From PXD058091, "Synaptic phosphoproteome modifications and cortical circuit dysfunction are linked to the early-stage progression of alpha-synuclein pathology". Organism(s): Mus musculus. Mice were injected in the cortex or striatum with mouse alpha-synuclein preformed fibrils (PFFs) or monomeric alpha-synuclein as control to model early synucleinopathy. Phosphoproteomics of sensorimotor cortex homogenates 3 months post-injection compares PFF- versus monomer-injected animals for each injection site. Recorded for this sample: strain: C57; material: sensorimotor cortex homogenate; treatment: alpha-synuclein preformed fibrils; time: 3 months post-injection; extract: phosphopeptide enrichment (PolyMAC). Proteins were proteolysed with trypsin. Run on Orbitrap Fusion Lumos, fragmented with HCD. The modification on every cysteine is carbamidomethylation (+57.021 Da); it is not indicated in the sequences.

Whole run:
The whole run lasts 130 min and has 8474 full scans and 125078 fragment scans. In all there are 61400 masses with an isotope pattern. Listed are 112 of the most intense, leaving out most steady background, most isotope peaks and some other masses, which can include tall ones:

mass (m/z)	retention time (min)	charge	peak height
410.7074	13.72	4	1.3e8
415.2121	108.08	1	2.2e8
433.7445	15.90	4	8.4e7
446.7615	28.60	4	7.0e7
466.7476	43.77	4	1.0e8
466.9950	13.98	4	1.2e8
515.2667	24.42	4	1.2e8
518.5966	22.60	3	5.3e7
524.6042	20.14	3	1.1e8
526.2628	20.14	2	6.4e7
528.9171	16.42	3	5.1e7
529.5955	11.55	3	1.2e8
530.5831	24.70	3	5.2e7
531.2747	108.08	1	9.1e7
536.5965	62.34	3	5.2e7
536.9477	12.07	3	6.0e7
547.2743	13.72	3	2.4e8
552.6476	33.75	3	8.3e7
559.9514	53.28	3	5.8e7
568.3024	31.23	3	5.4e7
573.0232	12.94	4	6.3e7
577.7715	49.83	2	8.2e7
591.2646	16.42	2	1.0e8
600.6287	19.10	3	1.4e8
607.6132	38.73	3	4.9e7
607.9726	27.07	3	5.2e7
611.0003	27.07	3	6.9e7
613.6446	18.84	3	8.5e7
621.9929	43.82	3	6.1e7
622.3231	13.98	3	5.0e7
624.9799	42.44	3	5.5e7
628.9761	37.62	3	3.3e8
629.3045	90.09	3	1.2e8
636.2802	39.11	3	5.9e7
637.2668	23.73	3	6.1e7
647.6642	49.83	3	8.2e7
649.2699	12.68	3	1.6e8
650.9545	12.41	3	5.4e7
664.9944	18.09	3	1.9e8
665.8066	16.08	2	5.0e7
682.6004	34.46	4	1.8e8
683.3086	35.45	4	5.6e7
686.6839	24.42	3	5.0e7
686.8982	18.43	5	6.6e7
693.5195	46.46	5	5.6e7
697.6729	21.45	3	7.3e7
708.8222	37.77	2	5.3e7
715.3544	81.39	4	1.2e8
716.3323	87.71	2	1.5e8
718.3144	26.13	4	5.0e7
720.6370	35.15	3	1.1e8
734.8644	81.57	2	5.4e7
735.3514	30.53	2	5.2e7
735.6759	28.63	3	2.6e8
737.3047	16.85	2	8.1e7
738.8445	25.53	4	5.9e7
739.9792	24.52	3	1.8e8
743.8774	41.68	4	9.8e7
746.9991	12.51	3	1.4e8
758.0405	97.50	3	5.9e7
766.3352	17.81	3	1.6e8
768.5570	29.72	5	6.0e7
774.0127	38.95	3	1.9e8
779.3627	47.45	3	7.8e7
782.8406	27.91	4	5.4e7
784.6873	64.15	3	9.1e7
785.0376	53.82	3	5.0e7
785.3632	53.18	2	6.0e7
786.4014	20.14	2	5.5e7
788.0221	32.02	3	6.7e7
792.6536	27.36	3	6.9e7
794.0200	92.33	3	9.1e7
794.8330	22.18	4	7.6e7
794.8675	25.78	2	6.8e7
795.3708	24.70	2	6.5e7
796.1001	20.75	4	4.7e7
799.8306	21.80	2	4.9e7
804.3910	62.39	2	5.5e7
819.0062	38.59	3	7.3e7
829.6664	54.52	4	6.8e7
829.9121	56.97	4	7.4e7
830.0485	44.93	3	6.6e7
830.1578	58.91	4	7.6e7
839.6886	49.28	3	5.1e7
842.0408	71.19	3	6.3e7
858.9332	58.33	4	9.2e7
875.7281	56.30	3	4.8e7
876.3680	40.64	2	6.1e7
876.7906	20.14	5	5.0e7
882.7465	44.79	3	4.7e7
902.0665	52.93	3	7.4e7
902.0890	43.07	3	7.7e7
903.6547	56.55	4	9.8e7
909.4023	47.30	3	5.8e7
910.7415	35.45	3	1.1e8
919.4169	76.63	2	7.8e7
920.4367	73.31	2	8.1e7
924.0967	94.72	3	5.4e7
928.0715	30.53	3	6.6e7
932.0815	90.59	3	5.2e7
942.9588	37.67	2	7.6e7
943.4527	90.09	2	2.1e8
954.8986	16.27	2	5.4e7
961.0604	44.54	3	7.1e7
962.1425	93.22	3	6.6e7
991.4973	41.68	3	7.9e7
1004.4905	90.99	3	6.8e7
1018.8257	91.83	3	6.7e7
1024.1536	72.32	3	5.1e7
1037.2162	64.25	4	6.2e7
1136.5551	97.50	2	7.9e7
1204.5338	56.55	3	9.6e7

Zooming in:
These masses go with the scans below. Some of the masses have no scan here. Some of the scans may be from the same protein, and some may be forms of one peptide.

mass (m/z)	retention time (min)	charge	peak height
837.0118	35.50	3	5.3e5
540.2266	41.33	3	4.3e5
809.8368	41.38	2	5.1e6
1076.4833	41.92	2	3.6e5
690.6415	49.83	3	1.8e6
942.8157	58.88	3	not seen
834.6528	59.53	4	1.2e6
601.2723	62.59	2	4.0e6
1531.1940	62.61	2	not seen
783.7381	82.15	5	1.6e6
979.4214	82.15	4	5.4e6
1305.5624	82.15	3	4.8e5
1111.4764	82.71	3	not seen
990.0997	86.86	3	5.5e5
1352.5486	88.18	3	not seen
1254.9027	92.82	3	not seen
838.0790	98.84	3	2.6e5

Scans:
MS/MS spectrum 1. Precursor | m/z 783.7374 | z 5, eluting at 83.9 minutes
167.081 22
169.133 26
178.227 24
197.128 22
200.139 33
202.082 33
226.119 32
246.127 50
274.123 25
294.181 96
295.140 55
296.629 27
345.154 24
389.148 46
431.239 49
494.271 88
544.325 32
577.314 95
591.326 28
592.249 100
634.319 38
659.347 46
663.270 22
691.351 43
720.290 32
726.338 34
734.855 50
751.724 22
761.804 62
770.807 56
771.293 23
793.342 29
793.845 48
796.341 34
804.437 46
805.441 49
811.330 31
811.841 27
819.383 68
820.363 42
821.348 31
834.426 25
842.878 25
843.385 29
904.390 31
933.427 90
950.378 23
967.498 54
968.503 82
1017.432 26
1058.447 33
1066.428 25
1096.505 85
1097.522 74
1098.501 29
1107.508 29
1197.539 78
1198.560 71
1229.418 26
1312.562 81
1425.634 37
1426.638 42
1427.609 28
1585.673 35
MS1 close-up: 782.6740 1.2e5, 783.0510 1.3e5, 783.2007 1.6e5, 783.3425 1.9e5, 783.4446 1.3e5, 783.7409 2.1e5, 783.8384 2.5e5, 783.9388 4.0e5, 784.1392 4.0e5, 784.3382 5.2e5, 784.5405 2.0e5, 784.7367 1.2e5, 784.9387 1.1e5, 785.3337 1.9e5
Suggested sequence: AKS[+79.9663]PQPPVEEEDEHFDDTVVCLDTYNCDLHFK
Chance of being right: 99%
Explained peaks: y2 = 294.181, y3 = 431.239, y4 = 544.325, y5 = 659.347, y6 = 819.383, y7 = 933.427, y9 = 1197.539, y10 = 1312.562, y11 = 1425.634, y12 = 1585.673, y12²⁺ = 793.342, y13²⁺ = 842.878, b2 = 200.139, b5 = 592.249, b5²⁺ = 296.629, b6²⁺ = 345.154, b18²⁺ = 1066.428, b5-H3PO4 = 494.271, b6-H3PO4 = 591.326, b18-H3PO4²⁺ = 1017.432, CLD internal = 389.148, y12²⁺+i = 793.845, y13²⁺+i = 843.385, y11+i = 1426.638

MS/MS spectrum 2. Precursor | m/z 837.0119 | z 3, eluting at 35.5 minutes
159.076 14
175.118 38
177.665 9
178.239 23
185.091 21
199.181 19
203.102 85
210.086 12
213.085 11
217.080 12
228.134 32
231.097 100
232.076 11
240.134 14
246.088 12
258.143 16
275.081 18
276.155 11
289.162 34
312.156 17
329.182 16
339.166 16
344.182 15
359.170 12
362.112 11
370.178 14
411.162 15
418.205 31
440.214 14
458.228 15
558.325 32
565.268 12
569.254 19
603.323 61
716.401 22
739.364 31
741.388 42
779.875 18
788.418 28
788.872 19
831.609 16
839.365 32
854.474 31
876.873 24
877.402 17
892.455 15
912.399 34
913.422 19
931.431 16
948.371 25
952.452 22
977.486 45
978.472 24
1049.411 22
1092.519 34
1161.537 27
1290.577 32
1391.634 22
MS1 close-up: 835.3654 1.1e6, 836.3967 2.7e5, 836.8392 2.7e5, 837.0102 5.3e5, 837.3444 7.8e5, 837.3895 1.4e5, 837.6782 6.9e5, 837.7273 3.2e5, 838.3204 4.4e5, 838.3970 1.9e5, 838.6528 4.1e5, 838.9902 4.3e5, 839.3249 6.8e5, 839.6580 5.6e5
Suggested sequence: TELNMACNSTQS[+79.9663]DTCLGKENR
Chance of being right: 55%
Next best: TELNMACNS[+79.9663]TQSDTCLGKENR (confidence 25%); TELNMACNST[+79.9663]QSDTCLGKENR (confidence 20%)
Explained peaks (top candidate): y1 = 175.118, y2 = 289.162, y3 = 418.205, y5 = 603.323, y6 = 716.401, y8 = 977.486, y9 = 1092.519, b2 = 231.097, b3 = 344.182, b4 = 458.228, y10-H3PO4 = 1161.537, b2-H2O = 213.085, b4-H2O = 440.214, a2 = 203.102, CNS internal = 362.112

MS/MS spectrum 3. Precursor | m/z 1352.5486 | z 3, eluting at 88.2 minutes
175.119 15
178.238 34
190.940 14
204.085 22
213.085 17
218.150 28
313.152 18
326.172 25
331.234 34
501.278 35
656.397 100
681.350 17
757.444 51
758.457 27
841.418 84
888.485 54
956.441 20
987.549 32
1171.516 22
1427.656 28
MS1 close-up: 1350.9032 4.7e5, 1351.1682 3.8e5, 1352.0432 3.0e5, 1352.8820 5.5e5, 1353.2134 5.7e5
Suggested sequence: IDEPNT[+79.9663]PYHNMIGDDEDAYSDS[+79.9663]EGNEVMTPDILAK
Chance of being right: 20%
Next best: IDEPNT[+79.9663]PYHNMIGDDEDAYS[+79.9663]DSEGNEVMTPDILAK (confidence 15%); IDEPNT[+79.9663]PYHNMIGDDEDAY[+79.9663]SDSEGNEVMTPDILAK (confidence 5%); another sequence or form (confidence 60%)
Explained peaks (top candidate): y2 = 218.150, y3 = 331.234, y6 = 656.397, y7 = 757.444, y8 = 888.485, y9 = 987.549, PD internal = 213.085, PDI internal = 326.172

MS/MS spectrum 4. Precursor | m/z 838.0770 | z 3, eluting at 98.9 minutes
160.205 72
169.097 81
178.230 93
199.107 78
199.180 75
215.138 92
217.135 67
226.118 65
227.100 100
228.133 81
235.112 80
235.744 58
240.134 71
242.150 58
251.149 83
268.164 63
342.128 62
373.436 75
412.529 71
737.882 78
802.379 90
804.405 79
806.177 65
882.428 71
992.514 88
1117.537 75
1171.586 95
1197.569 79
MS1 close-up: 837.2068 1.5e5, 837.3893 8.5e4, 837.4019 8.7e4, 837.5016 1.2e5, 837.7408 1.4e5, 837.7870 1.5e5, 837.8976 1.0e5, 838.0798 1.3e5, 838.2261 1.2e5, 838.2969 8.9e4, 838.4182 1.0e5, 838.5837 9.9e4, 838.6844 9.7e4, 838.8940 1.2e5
Suggested sequence: none found

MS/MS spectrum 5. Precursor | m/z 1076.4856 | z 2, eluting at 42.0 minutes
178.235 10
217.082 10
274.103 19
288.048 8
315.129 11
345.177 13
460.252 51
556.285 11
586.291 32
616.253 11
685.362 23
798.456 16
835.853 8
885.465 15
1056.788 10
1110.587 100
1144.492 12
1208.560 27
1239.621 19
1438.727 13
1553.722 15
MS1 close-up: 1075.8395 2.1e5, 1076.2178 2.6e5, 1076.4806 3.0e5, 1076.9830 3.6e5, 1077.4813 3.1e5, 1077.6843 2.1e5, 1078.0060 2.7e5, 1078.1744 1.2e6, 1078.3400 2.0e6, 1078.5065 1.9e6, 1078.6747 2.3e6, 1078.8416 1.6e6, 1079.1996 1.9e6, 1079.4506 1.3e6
Suggested sequence: SEGVQDAQEPQSLVGS[+79.9663]PSTR
Chance of being right: 98%
Explained peaks: y4 = 460.252, y11 = 1208.560, b2 = 217.082, b3 = 274.103, b6 = 616.253, y6-H3PO4 = 586.291, y7-H3PO4 = 685.362, y11-H3PO4 = 1110.587, y14-H3PO4 = 1438.727, QDA internal = 315.129

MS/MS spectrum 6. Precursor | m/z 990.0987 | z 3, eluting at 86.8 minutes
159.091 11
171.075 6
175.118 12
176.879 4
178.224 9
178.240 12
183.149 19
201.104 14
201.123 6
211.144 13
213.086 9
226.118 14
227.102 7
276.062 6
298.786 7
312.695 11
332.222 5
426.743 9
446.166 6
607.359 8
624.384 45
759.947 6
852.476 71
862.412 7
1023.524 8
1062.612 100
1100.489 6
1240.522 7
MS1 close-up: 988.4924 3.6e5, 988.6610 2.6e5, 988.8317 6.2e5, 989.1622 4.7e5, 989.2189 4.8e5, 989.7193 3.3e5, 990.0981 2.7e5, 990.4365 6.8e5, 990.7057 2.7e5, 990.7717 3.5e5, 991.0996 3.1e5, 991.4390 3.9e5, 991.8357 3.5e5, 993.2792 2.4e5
Suggested sequence: GSWDSQQDGSGYES[+79.9663]DGAVPLPMPGPVVR
Chance of being right: 15%
Next best: GSWDS[+79.9663]QQDGSGYESDGAVPLPMPGPVVR (confidence 15%); GSWDSQQDGS[+79.9663]GYESDGAVPLPMPGPVVR (confidence 15%); GSWDSQQDGSGY[+79.9663]ESDGAVPLPMPGPVVR (confidence 15%); another sequence or form (confidence 40%)
Explained peaks (top candidate): y1 = 175.118, y6 = 624.384, y6²⁺ = 312.695, y8 = 852.476, y8²⁺ = 426.743, y10 = 1062.612, b4 = 446.166, y6-NH3 = 607.359, PL-CO internal = 183.149, PL internal = 211.144, imm(W) = 159.091

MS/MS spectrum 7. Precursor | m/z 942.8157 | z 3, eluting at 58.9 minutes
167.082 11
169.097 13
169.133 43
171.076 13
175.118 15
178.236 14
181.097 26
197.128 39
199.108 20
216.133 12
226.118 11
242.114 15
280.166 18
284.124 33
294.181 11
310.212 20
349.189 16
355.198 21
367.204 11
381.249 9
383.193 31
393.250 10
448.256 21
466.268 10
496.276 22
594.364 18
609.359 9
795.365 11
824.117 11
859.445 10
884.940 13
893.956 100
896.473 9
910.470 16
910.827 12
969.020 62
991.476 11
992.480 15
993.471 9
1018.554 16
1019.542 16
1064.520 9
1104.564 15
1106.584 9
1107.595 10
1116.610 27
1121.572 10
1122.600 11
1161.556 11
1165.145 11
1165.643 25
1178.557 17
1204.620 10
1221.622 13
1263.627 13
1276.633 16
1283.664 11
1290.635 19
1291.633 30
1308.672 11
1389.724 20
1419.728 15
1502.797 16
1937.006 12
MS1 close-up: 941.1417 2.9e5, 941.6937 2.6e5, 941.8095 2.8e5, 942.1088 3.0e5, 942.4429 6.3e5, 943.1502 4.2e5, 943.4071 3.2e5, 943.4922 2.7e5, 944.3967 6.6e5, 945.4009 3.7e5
Suggested sequence: TSAAS[+79.9663]PPVVPSAEQPRPIVEEELSKK
Chance of being right: 25%
Next best: TS[+79.9663]AASPPVVPSAEQPRPIVEEELSKK (confidence 20%); T[+79.9663]SAASPPVVPSAEQPRPIVEEELSKK (confidence 15%); another sequence or form (confidence 40%)
Explained peaks (top candidate): y6²⁺ = 367.204, y17 = 1937.006, y17²⁺ = 969.020, y18²⁺ = 1018.554, y20²⁺ = 1116.610, y21²⁺ = 1165.145, b24²⁺ = 1276.633, y20-H2O²⁺ = 1107.595, b2-H2O = 171.076, b3-H2O = 242.114, y21²⁺+i = 1165.643

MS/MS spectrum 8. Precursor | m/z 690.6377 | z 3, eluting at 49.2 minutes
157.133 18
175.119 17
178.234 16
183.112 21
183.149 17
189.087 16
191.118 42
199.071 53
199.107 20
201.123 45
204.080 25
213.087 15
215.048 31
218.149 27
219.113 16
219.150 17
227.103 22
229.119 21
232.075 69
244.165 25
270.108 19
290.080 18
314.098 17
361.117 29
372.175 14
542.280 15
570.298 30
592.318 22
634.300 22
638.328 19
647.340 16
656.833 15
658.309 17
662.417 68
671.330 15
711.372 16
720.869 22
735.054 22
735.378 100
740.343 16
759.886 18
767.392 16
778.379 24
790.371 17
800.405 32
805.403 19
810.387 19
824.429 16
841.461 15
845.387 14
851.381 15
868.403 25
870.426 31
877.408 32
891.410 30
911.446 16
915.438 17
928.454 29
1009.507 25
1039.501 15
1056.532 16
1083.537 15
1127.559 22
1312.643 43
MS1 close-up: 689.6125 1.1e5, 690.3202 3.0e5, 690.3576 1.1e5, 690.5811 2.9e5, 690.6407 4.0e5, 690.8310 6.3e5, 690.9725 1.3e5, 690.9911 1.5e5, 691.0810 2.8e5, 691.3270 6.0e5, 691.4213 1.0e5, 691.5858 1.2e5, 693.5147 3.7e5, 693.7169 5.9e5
Suggested sequence: AFS[+79.9663]EDEALAQQDSKHWK
Chance of being right: 90%
Explained peaks: y6 = 800.405, y7 = 928.454, y8 = 1056.532, y9 = 1127.559, y12²⁺ = 720.869, y13²⁺ = 778.379, b2 = 219.113, y7-NH3 = 911.446, y8-NH3 = 1039.501, y11-H2O²⁺ = 647.340, y15-H3PO4²⁺ = 877.408, a2 = 191.118

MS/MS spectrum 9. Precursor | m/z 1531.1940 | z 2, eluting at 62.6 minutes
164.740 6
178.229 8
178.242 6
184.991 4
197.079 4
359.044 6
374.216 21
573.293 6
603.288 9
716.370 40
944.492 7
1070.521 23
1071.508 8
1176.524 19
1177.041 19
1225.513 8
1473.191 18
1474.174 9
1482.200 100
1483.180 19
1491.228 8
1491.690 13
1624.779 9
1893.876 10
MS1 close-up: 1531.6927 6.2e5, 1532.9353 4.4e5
Suggested sequence: LQAALDNEAGGRPAMEPGN[+0.9840]GS[+79.9663]LDLGGDAAGR
Chance of being right: 60%
Next best: another sequence or form (confidence 40%)
Explained peaks: y4 = 374.216, y7 = 603.288, y8 = 716.370, y10 = 944.492, y25²⁺ = 1225.513, b16 = 1624.779, b19 = 1893.876, y12-H3PO4 = 1070.521, y25-H3PO4²⁺ = 1176.524, precursor-H3PO4²⁺ = 1482.200

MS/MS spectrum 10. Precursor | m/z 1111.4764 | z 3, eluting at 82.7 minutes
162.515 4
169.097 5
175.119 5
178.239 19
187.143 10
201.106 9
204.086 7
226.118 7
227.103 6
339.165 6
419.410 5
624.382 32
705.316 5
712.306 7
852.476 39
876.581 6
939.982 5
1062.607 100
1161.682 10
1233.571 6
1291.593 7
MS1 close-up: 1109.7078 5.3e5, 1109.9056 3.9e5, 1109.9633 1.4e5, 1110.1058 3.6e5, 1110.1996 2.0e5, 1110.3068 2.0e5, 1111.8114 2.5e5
Suggested sequence: QRGS[+79.9663]WDS[+79.9663]QQDGSGYESDGAVPLPMPGPVVR
Chance of being right: 10%
Next best: QRGS[+79.9663]WDSQQDGSGYES[+79.9663]DGAVPLPMPGPVVR (confidence 10%); QRGS[+79.9663]WDSQQDGS[+79.9663]GYESDGAVPLPMPGPVVR (confidence 10%); QRGSWDS[+79.9663]QQDGSGYES[+79.9663]DGAVPLPMPGPVVR (confidence 5%); another sequence or form (confidence 65%)
Explained peaks (top candidate): y1 = 175.119, y6 = 624.382, y8 = 852.476, y10 = 1062.607, y11 = 1161.682

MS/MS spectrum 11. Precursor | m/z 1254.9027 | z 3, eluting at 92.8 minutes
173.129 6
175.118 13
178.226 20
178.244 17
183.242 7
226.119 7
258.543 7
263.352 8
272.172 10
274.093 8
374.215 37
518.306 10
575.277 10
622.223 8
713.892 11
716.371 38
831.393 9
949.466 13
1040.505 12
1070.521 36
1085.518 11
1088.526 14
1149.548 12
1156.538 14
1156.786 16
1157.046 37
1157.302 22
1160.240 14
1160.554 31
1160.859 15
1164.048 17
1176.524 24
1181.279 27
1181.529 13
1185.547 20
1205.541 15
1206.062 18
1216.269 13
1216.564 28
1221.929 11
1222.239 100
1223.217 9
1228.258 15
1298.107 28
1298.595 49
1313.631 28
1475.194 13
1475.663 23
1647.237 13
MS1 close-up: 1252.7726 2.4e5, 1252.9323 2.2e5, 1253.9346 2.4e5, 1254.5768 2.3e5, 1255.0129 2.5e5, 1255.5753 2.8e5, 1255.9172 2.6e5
Suggested sequence: ADLMDRLQAALDNEAGGRPAMEPGN[+0.9840]GS[+79.9663]LDLGGDAAGR
Chance of being right: 60%
Next best: another sequence or form (confidence 40%)
Explained peaks: y1 = 175.118, y4 = 374.215, y8 = 716.371, y9 = 831.393, b12 = 1313.631, b18²⁺ = 949.466, b25²⁺ = 1298.107, y12-H3PO4 = 1070.521, y13-H3PO4 = 1185.547, y25-H3PO4²⁺ = 1176.524, b29-H3PO4²⁺ = 1475.194, precursor-H3PO4³⁺ = 1222.239

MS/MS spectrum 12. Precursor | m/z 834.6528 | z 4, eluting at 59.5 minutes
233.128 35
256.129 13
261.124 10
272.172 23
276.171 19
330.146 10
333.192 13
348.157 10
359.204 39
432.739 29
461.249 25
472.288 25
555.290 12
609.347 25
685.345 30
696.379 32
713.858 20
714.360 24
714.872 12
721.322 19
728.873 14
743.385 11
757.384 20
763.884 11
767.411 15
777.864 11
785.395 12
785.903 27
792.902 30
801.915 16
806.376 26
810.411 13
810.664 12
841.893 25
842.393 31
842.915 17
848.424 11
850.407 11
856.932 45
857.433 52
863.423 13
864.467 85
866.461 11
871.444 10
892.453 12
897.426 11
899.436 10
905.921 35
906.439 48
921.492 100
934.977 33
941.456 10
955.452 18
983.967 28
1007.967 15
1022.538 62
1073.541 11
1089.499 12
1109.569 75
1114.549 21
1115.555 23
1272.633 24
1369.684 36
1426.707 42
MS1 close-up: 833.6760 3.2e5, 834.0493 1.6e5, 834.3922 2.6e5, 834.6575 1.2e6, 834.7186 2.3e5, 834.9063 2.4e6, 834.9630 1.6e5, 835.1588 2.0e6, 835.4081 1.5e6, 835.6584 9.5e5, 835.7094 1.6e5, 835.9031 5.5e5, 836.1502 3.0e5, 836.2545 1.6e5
Suggested sequence: KFS[+79.9663]LQERPAGSCLGAQVGPYSTGPASHISPR
Chance of being right: 75%
Next best: KFSLQERPAGS[+79.9663]CLGAQVGPYSTGPASHISPR (confidence 20%)
Explained peaks (top candidate): y2 = 272.172, y3 = 359.204, y4 = 472.288, y5 = 609.347, y6 = 696.379, y7 = 767.411, y8 = 864.467, y8²⁺ = 432.739, y9 = 921.492, y9²⁺ = 461.249, y10 = 1022.538, y11 = 1109.569, y11²⁺ = 555.290, y12 = 1272.633, y13 = 1369.684, y13²⁺ = 685.345, y14 = 1426.707, y14²⁺ = 713.858, b2 = 276.171, b12²⁺ = 721.322, b13²⁺ = 777.864, b14²⁺ = 806.376, b15²⁺ = 841.893, b16²⁺ = 905.921, b17²⁺ = 955.452, b18²⁺ = 983.967, b13-H3PO4²⁺ = 728.873, b15-H3PO4²⁺ = 792.902, b16-H3PO4²⁺ = 856.932, b18-H3PO4²⁺ = 934.977, PY-CO internal = 233.128, TGP internal = 256.129, PY internal = 261.124, PYS-H2O internal = 330.146, PYS internal = 348.157, y14²⁺+i = 714.360, b15²⁺+i = 842.393, b16-H3PO4²⁺+i = 857.433

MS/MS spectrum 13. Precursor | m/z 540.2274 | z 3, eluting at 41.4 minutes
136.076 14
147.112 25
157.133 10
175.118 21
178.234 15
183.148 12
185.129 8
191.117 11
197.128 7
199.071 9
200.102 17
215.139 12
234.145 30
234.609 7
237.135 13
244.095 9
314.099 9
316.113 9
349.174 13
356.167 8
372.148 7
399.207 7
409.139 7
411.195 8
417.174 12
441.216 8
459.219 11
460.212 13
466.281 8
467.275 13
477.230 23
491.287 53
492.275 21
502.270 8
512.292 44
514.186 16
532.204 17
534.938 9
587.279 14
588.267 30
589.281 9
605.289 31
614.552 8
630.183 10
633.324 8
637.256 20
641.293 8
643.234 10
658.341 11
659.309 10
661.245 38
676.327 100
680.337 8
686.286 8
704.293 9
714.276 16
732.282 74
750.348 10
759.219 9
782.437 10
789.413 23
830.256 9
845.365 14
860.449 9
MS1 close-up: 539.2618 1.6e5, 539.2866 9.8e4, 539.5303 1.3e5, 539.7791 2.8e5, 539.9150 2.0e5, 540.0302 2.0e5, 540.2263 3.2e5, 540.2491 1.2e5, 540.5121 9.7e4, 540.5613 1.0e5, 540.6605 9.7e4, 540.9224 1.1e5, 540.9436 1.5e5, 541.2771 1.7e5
Against scan 8, this peptide measures about 451.23 Da lighter. Shifted by that mass: scan 8's y6 to 349.174 (y3 here), y7 to 477.230 (y4 here), y8 to 605.289 (y5 here), y9 to 676.327 (y6 here).
Suggested sequence: AFS[+79.9663]EDEALAQQDSK
Chance of being right: 99%
Explained peaks: y1 = 147.112, y2 = 234.145, y3 = 349.174, y4 = 477.230, y5 = 605.289, y6 = 676.327, y7 = 789.413, y8 = 860.449, b5 = 630.183, b6 = 759.219, b7 = 830.256, y4-H2O = 459.219, y5-H2O = 587.279, y5-NH3 = 588.267, y6-NH3 = 659.309, b4-H3PO4 = 417.174, b5-H3PO4 = 532.204, b6-H3PO4 = 661.245, b7-H3PO4 = 732.282, b8-H3PO4 = 845.365, a2 = 191.117, AL-CO internal = 157.133, AL internal = 185.129, AQ internal = 200.102, QD internal = 244.095, DEA internal = 316.113, QQD internal = 372.148

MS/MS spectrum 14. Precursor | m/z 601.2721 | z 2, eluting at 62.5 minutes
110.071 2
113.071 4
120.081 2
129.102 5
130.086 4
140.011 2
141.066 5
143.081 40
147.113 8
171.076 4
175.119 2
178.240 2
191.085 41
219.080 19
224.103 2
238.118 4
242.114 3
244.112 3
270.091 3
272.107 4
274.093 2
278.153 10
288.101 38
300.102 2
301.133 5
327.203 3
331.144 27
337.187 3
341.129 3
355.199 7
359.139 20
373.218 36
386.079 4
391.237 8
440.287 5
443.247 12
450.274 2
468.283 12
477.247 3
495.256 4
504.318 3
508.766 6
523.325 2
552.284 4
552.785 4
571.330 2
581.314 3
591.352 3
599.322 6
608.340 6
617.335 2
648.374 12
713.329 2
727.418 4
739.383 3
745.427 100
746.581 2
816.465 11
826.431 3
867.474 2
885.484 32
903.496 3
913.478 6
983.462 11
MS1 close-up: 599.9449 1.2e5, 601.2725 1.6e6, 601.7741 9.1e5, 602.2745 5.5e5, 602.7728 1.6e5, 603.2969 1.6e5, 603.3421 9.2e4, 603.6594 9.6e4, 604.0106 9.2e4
Suggested sequence: SMS[+79.9663]APGSLLMK
Chance of being right: 99%
Explained peaks: y1 = 147.113, y2 = 278.153, y3 = 391.237, y4 = 504.318, y5 = 591.352, y6 = 648.374, y7 = 745.427, y7²⁺ = 373.218, y8 = 816.465, y9 = 983.462, b2 = 219.080, b3 = 386.079, y1-H2O = 129.102, y1-NH3 = 130.086, y7-H2O = 727.418, y9-H3PO4 = 885.484, y9-H3PO4²⁺ = 443.247, y10-H3PO4²⁺ = 508.766, b3-H3PO4 = 288.101, b4-H3PO4 = 359.139, b8-H3PO4 = 713.329, a2 = 191.085, precursor-H3PO4²⁺ = 552.284, PGS-H2O internal = 224.103, PGS internal = 242.114, PGSL internal = 355.199, PGSLL internal = 468.283, PGSLLM internal = 599.322, precursor-H3PO4²⁺+i = 552.785

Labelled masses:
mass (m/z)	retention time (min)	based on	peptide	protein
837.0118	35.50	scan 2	TELNMACNSTQS[+79.9663]DTCLGKENR (site uncertain)	Kcnc2
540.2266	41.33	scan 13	AFS[+79.9663]EDEALAQQDSK	Arhgap39
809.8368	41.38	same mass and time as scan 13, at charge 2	AFS[+79.9663]EDEALAQQDSK	Arhgap39
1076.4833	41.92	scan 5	SEGVQDAQEPQSLVGS[+79.9663]PSTR	a variant or close relative of Arhgef12
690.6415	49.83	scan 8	AFS[+79.9663]EDEALAQQDSKHWK	Arhgap39
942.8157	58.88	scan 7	TSAAS[+79.9663]PPVVPSAEQPRPIVEEELSKK (only a guess)	Ppp1r2, if the peptide is right
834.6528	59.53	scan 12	KFS[+79.9663]LQERPAGSCLGAQVGPYSTGPASHISPR (site uncertain)	Camkk1
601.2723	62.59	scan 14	SMS[+79.9663]APGSLLMK	Camkk1
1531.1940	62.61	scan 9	LQAALDNEAGGRPAMEPGN[+0.9840]GS[+79.9663]LDLGGDAAGR (uncertain)	Hnrnpu, if the peptide is right
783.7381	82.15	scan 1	AKS[+79.9663]PQPPVEEEDEHFDDTVVCLDTYNCDLHFK	Hnrnpu
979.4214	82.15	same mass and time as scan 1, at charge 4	AKS[+79.9663]PQPPVEEEDEHFDDTVVCLDTYNCDLHFK	Hnrnpu
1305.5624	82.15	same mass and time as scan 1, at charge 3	AKS[+79.9663]PQPPVEEEDEHFDDTVVCLDTYNCDLHFK	Hnrnpu
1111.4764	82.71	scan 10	QRGS[+79.9663]WDS[+79.9663]QQDGSGYESDGAVPLPMPGPVVR (only a guess)	Arhgap39, if the peptide is right
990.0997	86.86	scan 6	GSWDSQQDGSGYES[+79.9663]DGAVPLPMPGPVVR (only a guess)	Arhgap39, if the peptide is right
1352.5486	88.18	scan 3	IDEPNT[+79.9663]PYHNMIGDDEDAYSDS[+79.9663]EGNEVMTPDILAK (only a guess)	Ppp1r2, if the peptide is right
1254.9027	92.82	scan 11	ADLMDRLQAALDNEAGGRPAMEPGN[+0.9840]GS[+79.9663]LDLGGDAAGR (uncertain)	Hnrnpu, if the peptide is right
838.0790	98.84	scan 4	unlabelled	-

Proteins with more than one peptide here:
- Scans 8 and 13: 2 peptides of Rho GTPase-activating protein 39 (Arhgap39, P59281). These scans cover residues 595-611 of its 1107 residues. Scans 6 and 10 may belong here too.
- Scans 12 and 14: 2 peptides of Calcium/calmodulin-dependent protein kinase kinase 1 (Camkk1, Q8VBY2). These scans cover residues 72-102 and 473-483 of its 505 residues.